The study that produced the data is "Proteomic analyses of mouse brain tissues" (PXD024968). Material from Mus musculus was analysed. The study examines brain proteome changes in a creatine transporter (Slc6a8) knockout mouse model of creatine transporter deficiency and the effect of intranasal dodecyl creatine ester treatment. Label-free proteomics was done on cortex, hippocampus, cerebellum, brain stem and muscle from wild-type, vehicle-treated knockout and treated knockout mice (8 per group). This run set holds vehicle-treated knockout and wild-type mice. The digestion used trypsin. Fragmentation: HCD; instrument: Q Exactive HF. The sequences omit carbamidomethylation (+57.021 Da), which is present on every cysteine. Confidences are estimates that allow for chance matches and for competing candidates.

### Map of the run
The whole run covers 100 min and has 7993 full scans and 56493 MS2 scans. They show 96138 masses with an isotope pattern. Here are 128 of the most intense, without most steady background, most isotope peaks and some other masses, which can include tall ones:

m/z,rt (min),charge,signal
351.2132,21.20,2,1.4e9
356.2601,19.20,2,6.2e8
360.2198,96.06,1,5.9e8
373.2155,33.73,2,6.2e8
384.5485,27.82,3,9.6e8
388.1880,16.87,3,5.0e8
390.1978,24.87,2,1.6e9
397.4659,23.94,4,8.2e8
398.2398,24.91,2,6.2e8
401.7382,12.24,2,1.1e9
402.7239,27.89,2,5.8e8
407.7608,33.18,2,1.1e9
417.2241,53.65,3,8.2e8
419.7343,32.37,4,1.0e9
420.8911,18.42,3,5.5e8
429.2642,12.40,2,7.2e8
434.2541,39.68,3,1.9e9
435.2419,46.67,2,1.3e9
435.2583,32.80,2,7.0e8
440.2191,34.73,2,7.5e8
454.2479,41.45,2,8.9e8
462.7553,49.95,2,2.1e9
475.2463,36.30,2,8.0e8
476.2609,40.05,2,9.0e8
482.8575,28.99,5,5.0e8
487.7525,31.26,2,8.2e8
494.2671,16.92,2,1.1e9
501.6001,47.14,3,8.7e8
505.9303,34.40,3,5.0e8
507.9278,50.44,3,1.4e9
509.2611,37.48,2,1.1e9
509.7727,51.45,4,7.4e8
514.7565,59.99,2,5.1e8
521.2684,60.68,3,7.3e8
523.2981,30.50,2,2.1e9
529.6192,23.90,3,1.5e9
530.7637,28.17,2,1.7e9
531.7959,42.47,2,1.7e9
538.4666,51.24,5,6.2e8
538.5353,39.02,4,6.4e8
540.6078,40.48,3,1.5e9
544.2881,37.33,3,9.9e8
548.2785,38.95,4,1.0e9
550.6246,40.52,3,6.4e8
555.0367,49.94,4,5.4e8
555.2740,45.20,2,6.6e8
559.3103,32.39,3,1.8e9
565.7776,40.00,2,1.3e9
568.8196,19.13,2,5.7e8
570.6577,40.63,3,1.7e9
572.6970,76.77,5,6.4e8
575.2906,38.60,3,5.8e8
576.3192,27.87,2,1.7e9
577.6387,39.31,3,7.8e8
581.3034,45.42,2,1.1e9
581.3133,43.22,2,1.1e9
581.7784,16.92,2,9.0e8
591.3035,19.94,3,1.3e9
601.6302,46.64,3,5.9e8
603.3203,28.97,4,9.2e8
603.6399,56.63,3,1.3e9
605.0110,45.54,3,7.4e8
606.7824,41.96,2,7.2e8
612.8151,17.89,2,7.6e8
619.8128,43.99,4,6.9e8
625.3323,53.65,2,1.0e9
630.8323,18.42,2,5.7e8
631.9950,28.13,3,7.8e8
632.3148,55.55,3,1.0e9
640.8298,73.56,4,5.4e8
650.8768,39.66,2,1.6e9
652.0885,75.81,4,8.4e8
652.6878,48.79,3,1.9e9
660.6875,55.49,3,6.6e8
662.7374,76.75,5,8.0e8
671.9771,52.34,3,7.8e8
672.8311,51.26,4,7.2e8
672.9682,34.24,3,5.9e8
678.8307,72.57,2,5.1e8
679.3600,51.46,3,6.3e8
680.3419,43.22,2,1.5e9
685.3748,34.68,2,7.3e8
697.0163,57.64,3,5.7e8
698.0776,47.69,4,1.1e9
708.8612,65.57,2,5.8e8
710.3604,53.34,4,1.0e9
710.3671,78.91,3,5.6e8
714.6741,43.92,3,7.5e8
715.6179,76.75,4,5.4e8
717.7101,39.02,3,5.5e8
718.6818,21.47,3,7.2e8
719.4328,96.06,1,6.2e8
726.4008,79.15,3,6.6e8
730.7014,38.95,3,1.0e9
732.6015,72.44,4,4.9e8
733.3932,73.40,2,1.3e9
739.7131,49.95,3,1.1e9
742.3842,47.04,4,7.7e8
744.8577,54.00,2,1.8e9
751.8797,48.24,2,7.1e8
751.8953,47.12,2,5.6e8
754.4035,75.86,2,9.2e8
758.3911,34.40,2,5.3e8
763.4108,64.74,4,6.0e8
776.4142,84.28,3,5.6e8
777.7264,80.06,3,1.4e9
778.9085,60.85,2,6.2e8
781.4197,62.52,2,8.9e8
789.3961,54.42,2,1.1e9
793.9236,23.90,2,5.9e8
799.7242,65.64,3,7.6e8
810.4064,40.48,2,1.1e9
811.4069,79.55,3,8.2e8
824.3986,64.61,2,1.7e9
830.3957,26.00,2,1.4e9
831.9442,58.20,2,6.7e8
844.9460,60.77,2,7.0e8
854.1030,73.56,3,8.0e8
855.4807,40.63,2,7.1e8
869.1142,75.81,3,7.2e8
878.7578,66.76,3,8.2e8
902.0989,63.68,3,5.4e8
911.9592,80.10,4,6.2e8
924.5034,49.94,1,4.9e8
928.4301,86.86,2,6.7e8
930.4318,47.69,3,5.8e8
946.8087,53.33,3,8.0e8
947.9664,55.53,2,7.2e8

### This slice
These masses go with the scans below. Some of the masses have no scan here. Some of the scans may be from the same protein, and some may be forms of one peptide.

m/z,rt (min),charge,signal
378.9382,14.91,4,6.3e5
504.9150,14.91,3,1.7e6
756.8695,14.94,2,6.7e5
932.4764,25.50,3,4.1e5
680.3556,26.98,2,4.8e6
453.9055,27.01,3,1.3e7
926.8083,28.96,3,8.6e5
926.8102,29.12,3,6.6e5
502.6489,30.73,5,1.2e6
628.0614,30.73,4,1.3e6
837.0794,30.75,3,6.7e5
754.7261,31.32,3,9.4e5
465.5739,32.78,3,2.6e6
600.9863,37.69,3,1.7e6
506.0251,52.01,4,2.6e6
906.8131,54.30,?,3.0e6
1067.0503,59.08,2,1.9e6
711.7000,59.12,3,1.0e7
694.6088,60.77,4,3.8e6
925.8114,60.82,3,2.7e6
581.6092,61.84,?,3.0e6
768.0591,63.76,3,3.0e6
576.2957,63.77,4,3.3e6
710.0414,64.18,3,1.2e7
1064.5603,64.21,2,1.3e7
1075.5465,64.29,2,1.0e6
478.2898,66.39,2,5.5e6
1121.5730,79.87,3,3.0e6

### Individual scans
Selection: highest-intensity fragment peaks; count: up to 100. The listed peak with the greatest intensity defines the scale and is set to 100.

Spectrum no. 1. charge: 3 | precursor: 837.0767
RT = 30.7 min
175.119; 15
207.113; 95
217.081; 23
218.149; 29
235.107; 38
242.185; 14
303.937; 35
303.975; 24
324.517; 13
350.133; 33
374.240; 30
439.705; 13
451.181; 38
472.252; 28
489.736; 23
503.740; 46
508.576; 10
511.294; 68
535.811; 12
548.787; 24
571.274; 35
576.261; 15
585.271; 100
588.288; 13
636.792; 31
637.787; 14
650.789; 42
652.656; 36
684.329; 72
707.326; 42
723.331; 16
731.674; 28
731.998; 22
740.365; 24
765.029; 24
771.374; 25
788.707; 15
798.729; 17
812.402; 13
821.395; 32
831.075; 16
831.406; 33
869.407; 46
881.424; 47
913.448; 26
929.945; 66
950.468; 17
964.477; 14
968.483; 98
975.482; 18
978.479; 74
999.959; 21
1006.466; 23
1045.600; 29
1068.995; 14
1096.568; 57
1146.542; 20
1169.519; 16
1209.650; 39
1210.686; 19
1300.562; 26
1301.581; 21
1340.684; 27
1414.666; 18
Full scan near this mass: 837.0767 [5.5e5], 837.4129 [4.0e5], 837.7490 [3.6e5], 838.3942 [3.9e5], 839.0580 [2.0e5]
Best match: DSLRPDHGQYMIKVENDHGVAK
Reliability: high
Runners-up: none
Ions assigned: [(218.149, "y_2"), (374.240, "y_4"), (511.294, "y_5"), (740.365, "y_7"), (869.407, "y_8"), (968.483, "y_9"), (1096.568, "y_10"), (548.787, "y_10++"), (1209.650, "y_11"), (1340.684, "y_12"), (913.448, "y_16++"), (798.729, "y_21+++"), (472.252, "b_4"), (684.329, "b_6"), (821.395, "b_7"), (439.705, "b_8++"), (1006.466, "b_9"), (503.740, "b_9++"), (1169.519, "b_10"), (585.271, "b_10++"), (1300.562, "b_11"), (650.789, "b_11++"), (707.326, "b_12++"), (771.374, "b_13++"), (999.959, "b_17++"), (1146.542, "b_20++"), (723.331, "y_7-NH3"), (950.468, "y_9-H2O"), (576.261, "b_10-H2O++"), (812.402, "b_14-NH3++"), (831.075, "parent-H2O+++"), (831.406, "parent-NH3+++"), (242.185, "int. IK")]

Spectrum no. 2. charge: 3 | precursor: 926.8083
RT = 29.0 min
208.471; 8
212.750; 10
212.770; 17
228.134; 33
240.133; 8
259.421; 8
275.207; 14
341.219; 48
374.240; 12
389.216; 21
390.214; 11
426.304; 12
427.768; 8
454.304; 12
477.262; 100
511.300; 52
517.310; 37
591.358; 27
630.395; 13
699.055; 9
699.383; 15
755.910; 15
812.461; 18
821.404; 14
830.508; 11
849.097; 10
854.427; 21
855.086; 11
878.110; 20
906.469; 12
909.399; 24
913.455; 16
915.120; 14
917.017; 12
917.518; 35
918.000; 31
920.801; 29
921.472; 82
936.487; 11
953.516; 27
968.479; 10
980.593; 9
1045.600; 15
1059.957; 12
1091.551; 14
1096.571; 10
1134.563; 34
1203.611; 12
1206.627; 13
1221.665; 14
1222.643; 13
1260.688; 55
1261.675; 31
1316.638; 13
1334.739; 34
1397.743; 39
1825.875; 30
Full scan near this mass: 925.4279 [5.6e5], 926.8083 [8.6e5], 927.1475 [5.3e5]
Compared with scan 1, the neutral mass is about 269.19 Da heavier. Shared peaks include that scan's y_4, y_5, y_9, y_10 and y_16++. Moved by the same mass, divided by the ion's charge: that scan's b_6 to 953.516 (b_8 here), b_17++ to 1134.563 (b_19++ here).
Best match: IRDSLRPDHGQYMIKVENDHGVAK
Reliability: fairly high
Runners-up: none
Ions assigned: [(374.240, "y_4"), (511.300, "y_5"), (968.479, "y_9"), (1096.571, "y_10"), (913.455, "y_16++"), (953.516, "b_8"), (477.262, "b_8++"), (1134.563, "b_19++"), (936.487, "b_8-NH3"), (920.801, "parent-H2O+++"), (228.134, "int. GVA")]

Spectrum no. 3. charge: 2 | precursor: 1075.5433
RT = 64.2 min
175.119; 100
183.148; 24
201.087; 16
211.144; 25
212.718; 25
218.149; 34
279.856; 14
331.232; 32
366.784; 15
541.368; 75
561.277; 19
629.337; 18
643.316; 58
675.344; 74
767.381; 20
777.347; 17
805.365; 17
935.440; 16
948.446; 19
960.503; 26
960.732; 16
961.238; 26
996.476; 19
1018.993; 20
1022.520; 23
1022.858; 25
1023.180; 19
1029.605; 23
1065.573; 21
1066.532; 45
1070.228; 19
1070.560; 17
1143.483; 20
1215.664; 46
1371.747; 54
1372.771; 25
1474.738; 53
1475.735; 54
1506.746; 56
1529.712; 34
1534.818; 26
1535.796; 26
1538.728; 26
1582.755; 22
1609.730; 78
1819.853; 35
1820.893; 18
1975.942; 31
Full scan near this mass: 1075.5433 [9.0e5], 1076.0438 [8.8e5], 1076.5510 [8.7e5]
Best match: VAAENMYGVGEPVQAAPIIAK with a sodium ion in place of a proton (+21.982 Da) (unlocalised)
Reliability: low
Runners-up: none
Ions assigned: [(218.149, "y_2"), (331.232, "y_3"), (541.368, "y_5"), (1215.664, "y_12"), (1371.747, "y_14"), (1534.818, "y_15"), (935.440, "b_9"), (1143.483, "b_11"), (1609.730, "b_16"), (1819.853, "b_18"), (1066.532, "parent-H2O++")]

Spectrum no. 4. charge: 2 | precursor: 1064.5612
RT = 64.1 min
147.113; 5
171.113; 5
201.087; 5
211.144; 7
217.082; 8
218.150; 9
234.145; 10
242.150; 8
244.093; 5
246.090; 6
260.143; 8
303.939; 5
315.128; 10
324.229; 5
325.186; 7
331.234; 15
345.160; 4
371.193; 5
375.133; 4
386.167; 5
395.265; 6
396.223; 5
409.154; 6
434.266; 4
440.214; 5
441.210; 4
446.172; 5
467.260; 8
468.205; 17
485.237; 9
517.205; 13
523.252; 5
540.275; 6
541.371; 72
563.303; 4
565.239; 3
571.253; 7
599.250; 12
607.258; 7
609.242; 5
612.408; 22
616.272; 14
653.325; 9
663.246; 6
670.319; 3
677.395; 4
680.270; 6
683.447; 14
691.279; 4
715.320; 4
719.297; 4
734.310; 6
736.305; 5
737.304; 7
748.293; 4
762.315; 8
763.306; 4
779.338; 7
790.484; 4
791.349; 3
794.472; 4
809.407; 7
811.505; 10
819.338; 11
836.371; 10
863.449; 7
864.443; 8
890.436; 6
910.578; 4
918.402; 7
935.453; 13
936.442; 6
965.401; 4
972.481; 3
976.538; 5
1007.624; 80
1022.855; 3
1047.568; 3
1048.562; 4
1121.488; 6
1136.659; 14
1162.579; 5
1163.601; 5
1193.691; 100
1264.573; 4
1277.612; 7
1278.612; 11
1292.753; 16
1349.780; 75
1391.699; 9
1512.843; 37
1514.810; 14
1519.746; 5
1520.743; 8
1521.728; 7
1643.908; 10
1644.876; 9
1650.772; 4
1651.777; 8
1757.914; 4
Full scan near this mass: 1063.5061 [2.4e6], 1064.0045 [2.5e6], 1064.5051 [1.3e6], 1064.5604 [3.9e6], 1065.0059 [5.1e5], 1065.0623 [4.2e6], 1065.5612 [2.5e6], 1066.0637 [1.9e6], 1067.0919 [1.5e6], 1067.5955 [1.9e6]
Best match: VAAENMYGVGEPVQAAPIIAK
Reliability: high
Runners-up: none
Ions assigned: [(147.113, "y_1"), (218.150, "y_2"), (331.234, "y_3"), (541.371, "y_5"), (612.408, "y_6"), (683.447, "y_7"), (811.505, "y_8"), (910.578, "y_9"), (1007.624, "y_10"), (1136.659, "y_11"), (1193.691, "y_12"), (1292.753, "y_13"), (1349.780, "y_14"), (1512.843, "y_15"), (1757.914, "y_17"), (171.113, "b_2"), (242.150, "b_3"), (371.193, "b_4"), (485.237, "b_5"), (616.272, "b_6"), (779.338, "b_7"), (1121.488, "b_11"), (794.472, "y_8-NH3"), (468.205, "b_5-NH3"), (599.250, "b_6-NH3"), (762.315, "b_7-NH3"), (819.338, "b_8-NH3"), (918.402, "b_9-NH3"), (201.087, "int. AE"), (211.144, "int. PI"), (244.093, "int. EN"), (246.090, "int. NM"), (315.128, "int. AEN"), (324.229, "int. PII"), (325.186, "int. PVQ"), (375.133, "int. ENM"), (386.167, "int. AAEN"), (395.265, "int. APII"), (396.223, "int. PVQA"), (409.154, "int. NMY"), (446.172, "int. AENM"), (467.260, "int. PVQAA")]
Probably co-isolated: SEMKMEIDDLASNVETVSK (2+, m/z 1063.50): b_2 217.082, y_2 234.145, y_5 563.303, b_5 607.258, b_6 736.305, y_8 863.449, y_10 1047.568, y_14 1519.746

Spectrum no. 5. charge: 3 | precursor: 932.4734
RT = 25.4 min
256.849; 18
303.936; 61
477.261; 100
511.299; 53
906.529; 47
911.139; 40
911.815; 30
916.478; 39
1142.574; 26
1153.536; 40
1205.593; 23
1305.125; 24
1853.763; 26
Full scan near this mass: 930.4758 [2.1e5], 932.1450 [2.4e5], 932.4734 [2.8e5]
Best match: IRDSLRPDHGQYM[+15.9949]IKVENDHGVAK as its M+1 isotope
Reliability: low
Runners-up: none
Ions assigned: [(511.299, "y_5"), (1205.593, "y_21++"), (477.261, "b_8++"), (1142.574, "b_19++")]

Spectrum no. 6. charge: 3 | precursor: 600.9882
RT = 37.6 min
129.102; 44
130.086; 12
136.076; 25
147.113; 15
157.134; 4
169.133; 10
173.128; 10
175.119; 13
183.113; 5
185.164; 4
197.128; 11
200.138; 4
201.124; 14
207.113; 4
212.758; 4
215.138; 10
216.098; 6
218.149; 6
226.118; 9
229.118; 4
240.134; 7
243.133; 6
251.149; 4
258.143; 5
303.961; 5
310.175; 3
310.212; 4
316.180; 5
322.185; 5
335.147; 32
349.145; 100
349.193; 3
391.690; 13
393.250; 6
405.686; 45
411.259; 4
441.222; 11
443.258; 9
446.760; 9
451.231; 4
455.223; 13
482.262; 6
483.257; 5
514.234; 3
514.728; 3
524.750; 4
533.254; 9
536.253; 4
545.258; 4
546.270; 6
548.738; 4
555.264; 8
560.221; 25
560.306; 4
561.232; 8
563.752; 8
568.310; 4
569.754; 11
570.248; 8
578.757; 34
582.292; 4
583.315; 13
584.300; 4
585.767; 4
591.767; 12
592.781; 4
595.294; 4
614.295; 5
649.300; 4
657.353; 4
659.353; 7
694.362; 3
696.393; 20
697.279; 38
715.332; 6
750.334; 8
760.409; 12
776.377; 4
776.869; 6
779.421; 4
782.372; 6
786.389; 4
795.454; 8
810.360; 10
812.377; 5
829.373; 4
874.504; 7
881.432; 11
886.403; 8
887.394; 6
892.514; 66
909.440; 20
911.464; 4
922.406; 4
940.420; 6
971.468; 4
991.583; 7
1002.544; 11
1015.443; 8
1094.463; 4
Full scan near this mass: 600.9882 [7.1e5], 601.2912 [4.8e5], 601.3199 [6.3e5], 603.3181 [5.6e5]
Best match: RCNEHLVPVLTYTAK
Reliability: high
Runners-up: none
Ions assigned: [(147.113, "y_1"), (218.149, "y_2"), (482.262, "y_4"), (583.315, "y_5"), (696.393, "y_6"), (795.454, "y_7"), (892.514, "y_8"), (446.760, "y_8++"), (991.583, "y_9"), (216.098, "b_3++"), (560.221, "b_4"), (697.279, "b_5"), (349.145, "b_5++"), (810.360, "b_6"), (405.686, "b_6++"), (909.440, "b_7"), (455.223, "b_7++"), (129.102, "y_1-H2O"), (130.086, "y_1-NH3"), (200.138, "y_2-H2O"), (201.124, "y_2-NH3"), (874.504, "y_8-H2O"), (782.372, "a_6"), (169.133, "int. VP-CO"), (197.128, "int. VP"), (215.138, "int. LT"), (251.149, "int. HL"), (310.212, "int. LVP"), (411.259, "int. PVLT"), (136.076, "imm(Y)")]
Probably co-isolated: CKVTGLQEGNTYEFR (3+, m/z 601.29): y_1 175.119, y_2 322.185, y_3 451.231, b_5 546.270, y_4 614.295, b_6 659.353, y_7 886.403, y_8 1015.443

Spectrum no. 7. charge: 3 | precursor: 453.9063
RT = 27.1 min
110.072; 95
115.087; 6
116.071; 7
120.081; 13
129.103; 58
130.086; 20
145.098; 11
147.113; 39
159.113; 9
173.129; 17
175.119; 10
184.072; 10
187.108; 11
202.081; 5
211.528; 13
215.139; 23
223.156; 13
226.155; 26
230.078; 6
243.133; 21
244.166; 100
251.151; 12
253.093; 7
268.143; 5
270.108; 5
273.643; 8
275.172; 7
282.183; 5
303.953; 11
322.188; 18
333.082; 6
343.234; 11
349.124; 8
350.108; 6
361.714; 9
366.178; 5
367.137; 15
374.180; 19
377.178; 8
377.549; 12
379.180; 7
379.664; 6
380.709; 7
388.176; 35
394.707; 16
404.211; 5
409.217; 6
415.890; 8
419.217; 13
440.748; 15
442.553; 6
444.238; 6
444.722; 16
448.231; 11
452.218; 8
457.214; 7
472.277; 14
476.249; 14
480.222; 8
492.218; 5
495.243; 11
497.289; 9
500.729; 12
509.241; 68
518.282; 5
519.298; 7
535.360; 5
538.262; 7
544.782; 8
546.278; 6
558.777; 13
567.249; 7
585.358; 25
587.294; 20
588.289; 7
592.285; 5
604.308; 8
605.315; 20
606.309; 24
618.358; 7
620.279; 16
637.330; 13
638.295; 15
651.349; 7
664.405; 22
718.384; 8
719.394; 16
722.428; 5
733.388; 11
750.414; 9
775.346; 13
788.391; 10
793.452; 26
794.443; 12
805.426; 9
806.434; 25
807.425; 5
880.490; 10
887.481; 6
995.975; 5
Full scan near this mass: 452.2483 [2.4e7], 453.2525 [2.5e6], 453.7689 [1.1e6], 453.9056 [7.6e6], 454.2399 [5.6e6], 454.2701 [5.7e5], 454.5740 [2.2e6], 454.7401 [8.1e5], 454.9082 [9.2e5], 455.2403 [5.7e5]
Best match: NDHISAHLEVPK
Reliability: high
Runners-up: none
Ions assigned: [(147.113, "y_1"), (244.166, "y_2"), (343.234, "y_3"), (472.277, "y_4"), (585.358, "y_5"), (722.428, "y_6"), (361.714, "y_6++"), (793.452, "y_7"), (880.490, "y_8"), (440.748, "y_8++"), (497.289, "y_9++"), (377.549, "y_10+++"), (415.890, "y_11+++"), (230.078, "b_2"), (367.137, "b_3"), (184.072, "b_3++"), (480.222, "b_4"), (567.249, "b_5"), (638.295, "b_6"), (775.346, "b_7"), (388.176, "b_7++"), (444.722, "b_8++"), (509.241, "b_9++"), (558.777, "b_10++"), (129.103, "y_1-H2O"), (130.086, "y_1-NH3"), (226.155, "y_2-H2O"), (349.124, "b_3-H2O"), (350.108, "b_3-NH3"), (620.279, "b_6-H2O"), (379.664, "b_7-NH3++"), (500.729, "b_9-NH3++"), (202.081, "a_2"), (448.231, "parent-NH3+++"), (215.139, "int. LE-CO"), (223.156, "int. HI-CO"), (243.133, "int. LE"), (251.151, "int. HI"), (253.093, "int. DH"), (322.188, "int. AHL"), (366.178, "int. DHI"), (409.217, "int. HISA"), (110.072, "imm(H)")]

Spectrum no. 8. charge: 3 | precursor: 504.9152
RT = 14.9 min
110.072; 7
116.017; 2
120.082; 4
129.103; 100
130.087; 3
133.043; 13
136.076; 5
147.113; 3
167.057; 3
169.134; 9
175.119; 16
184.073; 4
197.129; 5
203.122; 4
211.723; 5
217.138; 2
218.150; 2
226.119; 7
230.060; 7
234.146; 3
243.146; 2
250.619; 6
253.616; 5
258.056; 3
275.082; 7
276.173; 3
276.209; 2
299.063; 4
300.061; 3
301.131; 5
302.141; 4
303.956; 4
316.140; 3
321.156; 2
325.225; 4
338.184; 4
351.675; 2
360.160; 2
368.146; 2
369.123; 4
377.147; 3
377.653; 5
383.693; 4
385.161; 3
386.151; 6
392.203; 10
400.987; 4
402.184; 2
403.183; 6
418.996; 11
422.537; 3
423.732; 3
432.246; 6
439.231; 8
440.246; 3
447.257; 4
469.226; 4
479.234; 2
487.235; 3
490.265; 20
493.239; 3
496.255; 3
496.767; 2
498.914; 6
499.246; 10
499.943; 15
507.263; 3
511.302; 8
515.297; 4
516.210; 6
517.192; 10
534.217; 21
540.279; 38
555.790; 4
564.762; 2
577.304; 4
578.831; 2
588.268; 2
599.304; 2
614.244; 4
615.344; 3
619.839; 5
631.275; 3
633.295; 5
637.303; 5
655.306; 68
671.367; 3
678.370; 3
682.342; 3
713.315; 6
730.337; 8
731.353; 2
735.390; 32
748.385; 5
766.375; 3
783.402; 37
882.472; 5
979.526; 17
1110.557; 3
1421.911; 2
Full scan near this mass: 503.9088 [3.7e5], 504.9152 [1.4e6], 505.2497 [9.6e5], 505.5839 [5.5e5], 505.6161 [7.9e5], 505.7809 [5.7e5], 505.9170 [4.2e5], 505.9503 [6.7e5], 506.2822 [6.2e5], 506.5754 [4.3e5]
Best match: CNKMPVKDTTYR
Reliability: high
Runners-up: none
Ions assigned: [(175.119, "y_1"), (338.184, "y_2"), (439.231, "y_3"), (540.279, "y_4"), (655.306, "y_5"), (783.402, "y_6"), (392.203, "y_6++"), (882.472, "y_7"), (979.526, "y_8"), (490.265, "y_8++"), (1110.557, "y_9"), (555.790, "y_9++"), (619.839, "y_10++"), (275.082, "b_2"), (403.183, "b_3"), (534.217, "b_4"), (631.275, "b_5"), (316.140, "b_5++"), (730.337, "b_6"), (487.235, "b_8++"), (321.156, "y_2-NH3"), (637.303, "y_5-H2O"), (766.375, "y_6-NH3"), (383.693, "y_6-NH3++"), (258.056, "b_2-NH3"), (385.161, "b_3-H2O"), (386.151, "b_3-NH3"), (516.210, "b_4-H2O"), (517.192, "b_4-NH3"), (614.244, "b_5-NH3"), (713.315, "b_6-NH3"), (133.043, "a_1"), (498.914, "parent-H2O+++"), (499.246, "parent-NH3+++"), (169.134, "int. PV-CO"), (197.129, "int. PV"), (243.146, "int. NK"), (325.225, "int. PVK"), (136.076, "imm(Y)")]

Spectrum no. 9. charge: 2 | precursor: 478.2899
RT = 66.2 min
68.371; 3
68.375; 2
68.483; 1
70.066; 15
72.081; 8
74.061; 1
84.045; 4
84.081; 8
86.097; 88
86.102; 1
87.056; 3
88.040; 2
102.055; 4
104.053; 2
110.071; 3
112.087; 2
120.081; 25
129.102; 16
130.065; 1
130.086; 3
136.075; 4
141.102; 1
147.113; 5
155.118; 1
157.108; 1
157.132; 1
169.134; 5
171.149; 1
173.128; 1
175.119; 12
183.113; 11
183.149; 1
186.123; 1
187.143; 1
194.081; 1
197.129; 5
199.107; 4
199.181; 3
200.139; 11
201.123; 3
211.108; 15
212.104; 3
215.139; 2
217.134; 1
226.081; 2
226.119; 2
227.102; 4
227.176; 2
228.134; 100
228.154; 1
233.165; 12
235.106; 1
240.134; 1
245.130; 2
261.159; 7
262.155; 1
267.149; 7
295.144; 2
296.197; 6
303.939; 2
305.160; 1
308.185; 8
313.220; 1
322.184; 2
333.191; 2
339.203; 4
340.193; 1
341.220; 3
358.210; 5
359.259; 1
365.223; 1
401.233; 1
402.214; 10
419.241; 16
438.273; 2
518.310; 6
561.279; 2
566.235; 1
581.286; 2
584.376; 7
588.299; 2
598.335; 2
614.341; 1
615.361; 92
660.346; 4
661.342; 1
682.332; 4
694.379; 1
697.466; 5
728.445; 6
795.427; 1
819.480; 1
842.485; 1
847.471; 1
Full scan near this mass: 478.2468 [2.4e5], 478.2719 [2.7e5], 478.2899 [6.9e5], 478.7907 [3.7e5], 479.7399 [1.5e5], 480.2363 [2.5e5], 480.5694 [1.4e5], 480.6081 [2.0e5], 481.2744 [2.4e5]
Best match: LNIPVPFR
Reliability: high
Runners-up: none
Ions assigned: [(175.119, "y_1"), (322.184, "y_2"), (419.241, "y_3"), (518.310, "y_4"), (615.361, "y_5"), (308.185, "y_5++"), (728.445, "y_6"), (842.485, "y_7"), (228.134, "b_2"), (341.220, "b_3"), (438.273, "b_4"), (157.108, "y_1-H2O"), (305.160, "y_2-NH3"), (402.214, "y_3-NH3"), (598.335, "y_5-NH3"), (211.108, "b_2-NH3"), (200.139, "a_2"), (313.220, "a_3"), (169.134, "int. PV-CO"), (197.129, "int. PV"), (217.134, "int. PF-CO"), (245.130, "int. PF"), (70.066, "imm(P)"), (72.081, "imm(V)"), (86.097, "imm(L/I)"), (87.056, "imm(N)"), (112.087, "imm(R-NH3)"), (120.081, "imm(F)")]

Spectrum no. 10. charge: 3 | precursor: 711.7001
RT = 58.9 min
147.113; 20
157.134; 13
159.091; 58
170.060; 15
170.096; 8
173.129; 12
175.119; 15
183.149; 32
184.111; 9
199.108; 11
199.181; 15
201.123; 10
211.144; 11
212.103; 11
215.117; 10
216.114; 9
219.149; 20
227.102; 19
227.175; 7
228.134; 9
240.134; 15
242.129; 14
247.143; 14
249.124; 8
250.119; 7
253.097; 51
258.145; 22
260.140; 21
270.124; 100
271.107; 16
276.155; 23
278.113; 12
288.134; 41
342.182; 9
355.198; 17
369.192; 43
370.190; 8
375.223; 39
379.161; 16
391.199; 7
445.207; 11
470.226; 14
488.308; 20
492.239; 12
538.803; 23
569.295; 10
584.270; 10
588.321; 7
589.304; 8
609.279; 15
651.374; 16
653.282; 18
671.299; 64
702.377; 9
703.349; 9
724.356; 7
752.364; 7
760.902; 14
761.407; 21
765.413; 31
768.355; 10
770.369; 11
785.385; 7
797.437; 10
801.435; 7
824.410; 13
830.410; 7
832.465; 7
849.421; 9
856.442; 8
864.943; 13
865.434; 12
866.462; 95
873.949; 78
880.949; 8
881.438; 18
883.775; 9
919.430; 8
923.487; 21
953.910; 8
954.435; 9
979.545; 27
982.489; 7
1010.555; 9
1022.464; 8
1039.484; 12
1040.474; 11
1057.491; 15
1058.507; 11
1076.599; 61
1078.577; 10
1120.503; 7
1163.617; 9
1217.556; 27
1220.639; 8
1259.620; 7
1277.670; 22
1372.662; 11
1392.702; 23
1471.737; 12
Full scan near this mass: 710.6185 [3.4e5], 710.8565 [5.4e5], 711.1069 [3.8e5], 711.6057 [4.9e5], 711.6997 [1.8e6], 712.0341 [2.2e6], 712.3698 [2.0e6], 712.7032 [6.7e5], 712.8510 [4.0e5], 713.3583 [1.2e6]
Best match: WTVPEKDGGSPITNYIVEK
Reliability: high
Runners-up: none
Ions assigned: [(147.113, "y_1"), (276.155, "y_2"), (375.223, "y_3"), (488.308, "y_4"), (651.374, "y_5"), (765.413, "y_6"), (866.462, "y_7"), (979.545, "y_8"), (1076.599, "y_9"), (538.803, "y_9++"), (1277.670, "y_12"), (1392.702, "y_13"), (760.902, "y_14++"), (873.949, "y_16++"), (923.487, "y_17++"), (288.134, "b_2"), (1057.491, "b_10"), (258.145, "y_2-H2O"), (864.943, "y_16-H2O++"), (865.434, "y_16-NH3++"), (270.124, "b_2-H2O"), (369.192, "b_3-H2O"), (1039.484, "b_10-H2O"), (1040.474, "b_10-NH3"), (260.140, "a_2"), (173.129, "int. TV-CO"), (183.149, "int. PI-CO"), (199.108, "int. PE-CO"), (201.123, "int. TV"), (211.144, "int. PI"), (227.102, "int. PE"), (250.119, "int. NY-CO"), (278.113, "int. NY"), (355.198, "int. PEK"), (379.161, "int. TNY"), (391.199, "int. NYI"), (470.226, "int. PEKD"), (584.270, "int. PEKDGG"), (702.377, "int. PITNYI"), (159.091, "imm(W)"), (761.407, "y_14++ M+1")]

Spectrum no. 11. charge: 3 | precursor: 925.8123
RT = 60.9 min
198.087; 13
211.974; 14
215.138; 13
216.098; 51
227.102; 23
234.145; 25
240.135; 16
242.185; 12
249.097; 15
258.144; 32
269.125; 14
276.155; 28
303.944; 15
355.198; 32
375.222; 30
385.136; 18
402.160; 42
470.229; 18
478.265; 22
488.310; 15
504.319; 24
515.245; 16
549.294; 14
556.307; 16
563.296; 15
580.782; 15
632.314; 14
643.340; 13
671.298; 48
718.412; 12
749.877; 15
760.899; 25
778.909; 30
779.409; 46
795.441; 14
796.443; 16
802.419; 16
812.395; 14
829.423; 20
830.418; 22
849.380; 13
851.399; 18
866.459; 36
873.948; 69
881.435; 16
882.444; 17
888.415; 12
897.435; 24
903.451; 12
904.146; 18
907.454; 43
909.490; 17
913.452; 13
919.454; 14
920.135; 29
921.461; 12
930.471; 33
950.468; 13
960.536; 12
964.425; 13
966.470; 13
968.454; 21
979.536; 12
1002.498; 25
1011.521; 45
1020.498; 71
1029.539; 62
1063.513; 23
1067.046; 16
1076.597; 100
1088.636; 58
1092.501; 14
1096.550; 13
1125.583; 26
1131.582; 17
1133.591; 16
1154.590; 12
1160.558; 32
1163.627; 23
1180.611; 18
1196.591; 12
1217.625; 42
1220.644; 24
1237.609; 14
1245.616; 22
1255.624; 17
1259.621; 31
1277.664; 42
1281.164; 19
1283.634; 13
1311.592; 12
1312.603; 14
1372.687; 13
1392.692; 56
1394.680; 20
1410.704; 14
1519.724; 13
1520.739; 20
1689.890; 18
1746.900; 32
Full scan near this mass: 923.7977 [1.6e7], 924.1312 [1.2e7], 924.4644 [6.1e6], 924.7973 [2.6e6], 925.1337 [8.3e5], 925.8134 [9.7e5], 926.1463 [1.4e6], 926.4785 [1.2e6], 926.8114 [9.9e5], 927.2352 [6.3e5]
Compared with scan 10, the neutral mass is about 642.34 Da heavier. The peaks in common include that scan's y_4, y_7, y_8, y_9, y_12, y_13, y_14++ and y_16++. Moved by the same mass: that scan's b_2 to 930.471 (b_8 here).
Best match: NTADLKWTVPEKDGGSPITNYIVEK
Reliability: high
Runners-up: none
Ions assigned: [(276.155, "y_2"), (375.222, "y_3"), (488.310, "y_4"), (866.459, "y_7"), (979.536, "y_8"), (1076.597, "y_9"), (1163.627, "y_10"), (1220.644, "y_11"), (1277.664, "y_12"), (1392.692, "y_13"), (760.899, "y_14++"), (1746.900, "y_16"), (873.948, "y_16++"), (1067.046, "y_19++"), (216.098, "b_2"), (402.160, "b_4"), (515.245, "b_5"), (643.340, "b_6"), (829.423, "b_7"), (930.471, "b_8"), (1029.539, "b_9"), (1255.624, "b_11"), (749.877, "b_13++"), (258.144, "y_2-H2O"), (198.087, "b_2-H2O"), (269.125, "b_3-H2O"), (385.136, "b_4-NH3"), (812.395, "b_7-NH3"), (1011.521, "b_9-H2O"), (1237.609, "b_11-H2O"), (920.135, "parent-NH3+++"), (215.138, "int. IT"), (227.102, "int. PE"), (242.185, "int. LK"), (355.198, "int. PEK")]

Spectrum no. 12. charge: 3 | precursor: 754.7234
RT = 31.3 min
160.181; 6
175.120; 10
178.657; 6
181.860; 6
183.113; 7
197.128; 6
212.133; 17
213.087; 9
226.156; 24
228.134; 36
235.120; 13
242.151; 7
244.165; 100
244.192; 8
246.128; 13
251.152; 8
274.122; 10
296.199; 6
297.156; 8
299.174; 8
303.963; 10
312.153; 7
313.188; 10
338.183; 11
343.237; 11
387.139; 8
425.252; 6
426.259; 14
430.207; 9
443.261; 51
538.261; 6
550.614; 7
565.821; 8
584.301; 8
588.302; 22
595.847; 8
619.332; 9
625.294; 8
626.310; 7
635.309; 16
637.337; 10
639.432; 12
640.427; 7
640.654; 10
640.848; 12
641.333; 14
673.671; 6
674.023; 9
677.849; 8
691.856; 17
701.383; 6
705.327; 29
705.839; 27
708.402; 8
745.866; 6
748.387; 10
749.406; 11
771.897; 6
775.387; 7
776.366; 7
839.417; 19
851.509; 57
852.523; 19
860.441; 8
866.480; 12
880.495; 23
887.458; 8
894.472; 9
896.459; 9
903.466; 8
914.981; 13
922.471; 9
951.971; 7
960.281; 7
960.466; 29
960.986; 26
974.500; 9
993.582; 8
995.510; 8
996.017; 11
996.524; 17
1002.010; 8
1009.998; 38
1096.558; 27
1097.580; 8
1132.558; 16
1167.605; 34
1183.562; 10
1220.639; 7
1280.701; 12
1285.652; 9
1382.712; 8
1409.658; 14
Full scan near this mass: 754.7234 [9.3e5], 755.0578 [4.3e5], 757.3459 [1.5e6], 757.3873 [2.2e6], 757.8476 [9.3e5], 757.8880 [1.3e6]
Against scan 7, the neutral mass is about 902.45 Da heavier. Recurring here: scan 7's y_2, y_3 and y_8. Moved by the same mass, divided by the ion's charge: that scan's b_3++ to 635.309 (b_11++ here), b_7++ to 839.417 (b_15++ here), b_9++ to 960.466 (b_17++ here), b_10++ to 1009.998 (b_18++ here).
Best match: ASDRLTMKNDHISAHLEVPK
Reliability: high
Runners-up: none
Ions assigned: [(244.165, "y_2"), (343.237, "y_3"), (880.495, "y_8"), (993.582, "y_9"), (565.821, "y_10++"), (860.441, "y_15++"), (430.207, "b_4"), (775.387, "b_7"), (903.466, "b_8"), (1132.558, "b_10"), (635.309, "b_11++"), (1382.712, "b_12"), (691.856, "b_12++"), (839.417, "b_15++"), (960.466, "b_17++"), (1009.998, "b_18++"), (226.156, "y_2-H2O"), (228.134, "y_4-NH3++"), (626.310, "b_11-H2O++"), (887.458, "b_16-NH3++"), (951.971, "b_17-NH3++"), (338.183, "int. HIS")]

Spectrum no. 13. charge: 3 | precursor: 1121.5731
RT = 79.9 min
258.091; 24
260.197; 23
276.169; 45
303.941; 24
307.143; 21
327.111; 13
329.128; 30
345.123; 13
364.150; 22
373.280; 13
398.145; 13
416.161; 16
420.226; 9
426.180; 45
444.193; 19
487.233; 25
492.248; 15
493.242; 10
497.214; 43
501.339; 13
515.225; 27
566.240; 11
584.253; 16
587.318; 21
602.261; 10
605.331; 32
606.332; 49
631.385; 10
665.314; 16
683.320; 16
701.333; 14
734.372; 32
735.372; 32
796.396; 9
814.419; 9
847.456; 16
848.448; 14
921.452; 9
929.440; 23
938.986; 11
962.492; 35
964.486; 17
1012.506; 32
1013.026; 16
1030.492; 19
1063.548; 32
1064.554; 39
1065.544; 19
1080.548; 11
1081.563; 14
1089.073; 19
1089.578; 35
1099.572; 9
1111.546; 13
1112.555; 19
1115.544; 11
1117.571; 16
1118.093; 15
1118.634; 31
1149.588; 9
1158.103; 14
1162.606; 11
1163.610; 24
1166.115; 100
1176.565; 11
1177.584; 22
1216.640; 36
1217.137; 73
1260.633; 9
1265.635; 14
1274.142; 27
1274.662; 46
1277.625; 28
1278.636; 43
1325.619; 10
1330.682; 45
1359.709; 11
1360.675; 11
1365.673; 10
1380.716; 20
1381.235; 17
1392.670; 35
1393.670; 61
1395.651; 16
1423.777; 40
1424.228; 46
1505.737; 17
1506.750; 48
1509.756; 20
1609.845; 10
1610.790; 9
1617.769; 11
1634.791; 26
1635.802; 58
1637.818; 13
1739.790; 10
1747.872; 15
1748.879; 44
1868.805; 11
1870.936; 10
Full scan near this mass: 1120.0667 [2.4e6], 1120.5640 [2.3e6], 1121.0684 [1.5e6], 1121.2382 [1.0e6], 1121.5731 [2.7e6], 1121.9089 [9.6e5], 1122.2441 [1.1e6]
Best match: APCSVSVLDTPGPPINFVFEDIRKDSVLCK as its M+2 isotope
Reliability: high
Runners-up: none
Ions assigned: [(307.143, "y_2"), (420.226, "y_3"), (606.332, "y_5"), (1118.634, "y_9"), (1509.756, "y_12"), (1089.073, "y_18++"), (1117.571, "y_19++"), (1166.115, "y_20++"), (1216.640, "y_21++"), (1274.142, "y_22++"), (1330.682, "y_23++"), (329.128, "b_3"), (416.161, "b_4"), (515.225, "b_5"), (602.261, "b_6"), (701.333, "b_7"), (814.419, "b_8"), (929.440, "b_9"), (1030.492, "b_10"), (1080.548, "y_18-NH3++"), (1265.635, "y_22-NH3++"), (398.145, "b_4-H2O"), (497.214, "b_5-H2O"), (584.253, "b_6-H2O"), (683.320, "b_7-H2O"), (796.396, "b_8-H2O"), (1360.675, "b_14-H2O"), (487.233, "a_5"), (327.111, "int. PCS-H2O"), (345.123, "int. PCS"), (444.193, "int. PCSV"), (1089.578, "y_18++ M+1"), (1217.137, "y_21++ M+1")]

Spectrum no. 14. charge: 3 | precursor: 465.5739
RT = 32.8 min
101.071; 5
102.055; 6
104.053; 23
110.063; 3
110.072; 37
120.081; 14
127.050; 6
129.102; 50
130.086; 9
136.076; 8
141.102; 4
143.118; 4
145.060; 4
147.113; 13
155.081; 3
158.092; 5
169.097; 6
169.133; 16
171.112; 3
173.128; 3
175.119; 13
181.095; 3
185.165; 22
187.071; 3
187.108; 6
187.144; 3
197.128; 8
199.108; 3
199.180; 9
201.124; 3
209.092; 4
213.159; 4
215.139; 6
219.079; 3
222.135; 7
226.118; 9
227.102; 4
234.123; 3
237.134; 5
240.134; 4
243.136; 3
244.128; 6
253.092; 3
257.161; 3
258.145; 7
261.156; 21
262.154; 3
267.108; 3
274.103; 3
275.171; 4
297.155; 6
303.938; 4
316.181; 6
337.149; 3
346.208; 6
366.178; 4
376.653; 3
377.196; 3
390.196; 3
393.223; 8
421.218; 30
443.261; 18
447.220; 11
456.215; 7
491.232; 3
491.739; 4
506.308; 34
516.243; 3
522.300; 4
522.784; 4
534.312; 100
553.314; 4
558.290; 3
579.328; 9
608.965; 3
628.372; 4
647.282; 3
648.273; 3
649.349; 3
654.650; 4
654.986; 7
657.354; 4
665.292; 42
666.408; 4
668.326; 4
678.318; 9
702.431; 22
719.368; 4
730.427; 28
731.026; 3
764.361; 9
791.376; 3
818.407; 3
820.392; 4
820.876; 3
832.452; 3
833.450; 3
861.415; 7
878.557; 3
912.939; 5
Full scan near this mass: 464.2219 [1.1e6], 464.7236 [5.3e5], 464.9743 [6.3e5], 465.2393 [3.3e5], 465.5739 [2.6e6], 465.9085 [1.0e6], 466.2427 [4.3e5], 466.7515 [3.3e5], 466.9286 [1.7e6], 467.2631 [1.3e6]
Best match: RTYIPVMSGENK
Reliability: high
Runners-up: none
Ions assigned: [(147.113, "y_1"), (261.156, "y_2"), (390.196, "y_3"), (447.220, "y_4"), (665.292, "y_6"), (764.361, "y_7"), (861.415, "y_8"), (421.218, "b_3"), (316.181, "b_5++"), (730.427, "b_6"), (129.102, "y_1-H2O"), (130.086, "y_1-NH3"), (244.128, "y_2-NH3"), (516.243, "y_5-H2O"), (647.282, "y_6-H2O"), (393.223, "a_3"), (702.431, "a_6"), (274.103, "int. SGE"), (102.055, "imm(E)"), (104.053, "imm(M)"), (136.076, "imm(Y)")]

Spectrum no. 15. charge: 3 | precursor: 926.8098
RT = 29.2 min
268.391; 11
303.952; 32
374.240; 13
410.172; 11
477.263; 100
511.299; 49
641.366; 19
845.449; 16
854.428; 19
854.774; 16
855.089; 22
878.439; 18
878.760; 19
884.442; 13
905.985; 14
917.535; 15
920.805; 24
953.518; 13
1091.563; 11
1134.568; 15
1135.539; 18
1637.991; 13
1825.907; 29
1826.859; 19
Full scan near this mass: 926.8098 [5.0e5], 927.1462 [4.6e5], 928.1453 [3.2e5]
Same precursor as scan 2 and at about the same time. The peaks in common include scan 2's b_8, b_8++, b_19++, y_4 and y_5.
Best match: IRDSLRPDHGQYMIKVENDHGVAK
Reliability: low
Runners-up: none
Ions assigned: [(374.240, "y_4"), (511.299, "y_5"), (1825.907, "y_16"), (953.518, "b_8"), (477.263, "b_8++"), (1134.568, "b_19++"), (920.805, "parent-H2O+++")]

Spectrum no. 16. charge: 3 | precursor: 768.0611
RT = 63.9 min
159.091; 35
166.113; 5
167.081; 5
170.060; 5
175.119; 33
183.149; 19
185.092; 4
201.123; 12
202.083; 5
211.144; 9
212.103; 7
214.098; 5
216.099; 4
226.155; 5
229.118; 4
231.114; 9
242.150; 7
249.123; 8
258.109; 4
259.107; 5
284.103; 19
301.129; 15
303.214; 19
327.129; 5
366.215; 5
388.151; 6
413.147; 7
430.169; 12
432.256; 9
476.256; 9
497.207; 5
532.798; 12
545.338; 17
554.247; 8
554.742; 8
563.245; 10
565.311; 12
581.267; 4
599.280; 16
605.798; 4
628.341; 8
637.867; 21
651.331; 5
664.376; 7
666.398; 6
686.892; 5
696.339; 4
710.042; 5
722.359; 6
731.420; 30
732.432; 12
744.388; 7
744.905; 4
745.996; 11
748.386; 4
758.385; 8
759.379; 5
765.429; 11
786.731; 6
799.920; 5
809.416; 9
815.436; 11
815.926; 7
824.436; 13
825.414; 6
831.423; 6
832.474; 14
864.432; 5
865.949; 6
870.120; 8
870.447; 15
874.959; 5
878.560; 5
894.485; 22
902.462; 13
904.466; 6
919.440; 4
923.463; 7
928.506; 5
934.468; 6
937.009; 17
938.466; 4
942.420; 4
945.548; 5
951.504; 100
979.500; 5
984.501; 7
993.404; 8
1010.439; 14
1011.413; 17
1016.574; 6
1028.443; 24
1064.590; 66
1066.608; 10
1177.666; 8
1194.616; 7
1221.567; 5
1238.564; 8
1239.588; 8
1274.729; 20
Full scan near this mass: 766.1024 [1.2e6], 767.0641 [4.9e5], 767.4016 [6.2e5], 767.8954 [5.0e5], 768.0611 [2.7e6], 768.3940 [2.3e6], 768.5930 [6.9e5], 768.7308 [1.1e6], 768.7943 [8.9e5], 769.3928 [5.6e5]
Best match: WNEPKDNGSPILGYWLEKR
Reliability: high
Runners-up: none
Ions assigned: [(175.119, "y_1"), (303.214, "y_2"), (432.256, "y_3"), (545.338, "y_4"), (731.420, "y_5"), (366.215, "y_5++"), (894.485, "y_6"), (951.504, "y_7"), (476.256, "y_7++"), (1064.590, "y_8"), (532.798, "y_8++"), (1177.666, "y_9"), (1274.729, "y_10"), (637.867, "y_10++"), (824.436, "y_14++"), (937.009, "y_16++"), (301.129, "b_2"), (430.169, "b_3"), (1028.443, "b_9"), (563.245, "b_10++"), (1238.564, "b_11"), (934.468, "y_7-NH3"), (815.926, "y_14-NH3++"), (284.103, "b_2-NH3"), (413.147, "b_3-NH3"), (1010.439, "b_9-H2O"), (1011.413, "b_9-NH3"), (554.247, "b_10-H2O++"), (554.742, "b_10-NH3++"), (1221.567, "b_11-NH3"), (696.339, "b_13-NH3++"), (167.081, "int. SP-H2O"), (183.149, "int. PI-CO"), (185.092, "int. SP"), (211.144, "int. PI"), (226.155, "int. PK"), (599.280, "int. PKDNGS"), (159.091, "imm(W)")]

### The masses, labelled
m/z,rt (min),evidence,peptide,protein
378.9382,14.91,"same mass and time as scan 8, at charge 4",CNKMPVKDTTYR,Ttn
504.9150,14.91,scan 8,CNKMPVKDTTYR,Ttn
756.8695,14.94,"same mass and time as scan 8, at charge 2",CNKMPVKDTTYR,Ttn
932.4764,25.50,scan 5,IRDSLRPDHGQYM[+15.9949]IKVENDHGVAK as its M+1 isotope (uncertain),"Ttn, if the peptide is right"
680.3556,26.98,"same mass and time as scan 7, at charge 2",NDHISAHLEVPK,Ttn
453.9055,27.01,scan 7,NDHISAHLEVPK,Ttn
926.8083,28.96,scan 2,IRDSLRPDHGQYMIKVENDHGVAK,Ttn
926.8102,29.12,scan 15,IRDSLRPDHGQYMIKVENDHGVAK (uncertain),"Ttn, if the peptide is right"
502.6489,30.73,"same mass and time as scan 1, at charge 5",DSLRPDHGQYMIKVENDHGVAK,Ttn
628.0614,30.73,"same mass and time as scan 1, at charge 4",DSLRPDHGQYMIKVENDHGVAK,Ttn
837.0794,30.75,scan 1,DSLRPDHGQYMIKVENDHGVAK,Ttn
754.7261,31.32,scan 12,ASDRLTMKNDHISAHLEVPK,Ttn
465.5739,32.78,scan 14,RTYIPVMSGENK,Ttn
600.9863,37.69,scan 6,RCNEHLVPVLTYTAK,Ttn
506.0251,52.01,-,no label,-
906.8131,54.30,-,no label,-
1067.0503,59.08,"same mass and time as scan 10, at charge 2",WTVPEKDGGSPITNYIVEK,Ttn
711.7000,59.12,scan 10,WTVPEKDGGSPITNYIVEK,Ttn
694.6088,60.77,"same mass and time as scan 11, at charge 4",NTADLKWTVPEKDGGSPITNYIVEK,Ttn
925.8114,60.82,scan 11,NTADLKWTVPEKDGGSPITNYIVEK,Ttn
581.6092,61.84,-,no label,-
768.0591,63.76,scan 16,WNEPKDNGSPILGYWLEKR,Ttn
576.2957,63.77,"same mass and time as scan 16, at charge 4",WNEPKDNGSPILGYWLEKR,Ttn
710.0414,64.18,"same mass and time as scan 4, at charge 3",VAAENMYGVGEPVQAAPIIAK,Ttn
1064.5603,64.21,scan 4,VAAENMYGVGEPVQAAPIIAK,Ttn
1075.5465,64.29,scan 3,VAAENMYGVGEPVQAAPIIAK with a sodium ion in place of a proton (+21.982 Da) (unlocalised) (only a guess),"Ttn, if the peptide is right"
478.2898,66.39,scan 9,LNIPVPFR,Ttn
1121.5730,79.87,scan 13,APCSVSVLDTPGPPINFVFEDIRKDSVLCK as its M+2 isotope,Ttn

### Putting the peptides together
- Scans 1, 2, 4, 6, 7, 8, 9, 10, 11, 12, 13, 14 and 16: 13 peptides of Titin (Ttn, A2ASS6). These scans cover residues 15646-15666, 15721-15732, 15887-15911, 16193-16200, 16218-16237, 16313-16324, 16417-16431, 16557-16610 and 16712-16730 of its 35213 residues. Scans 3, 5 and 15 may belong here too.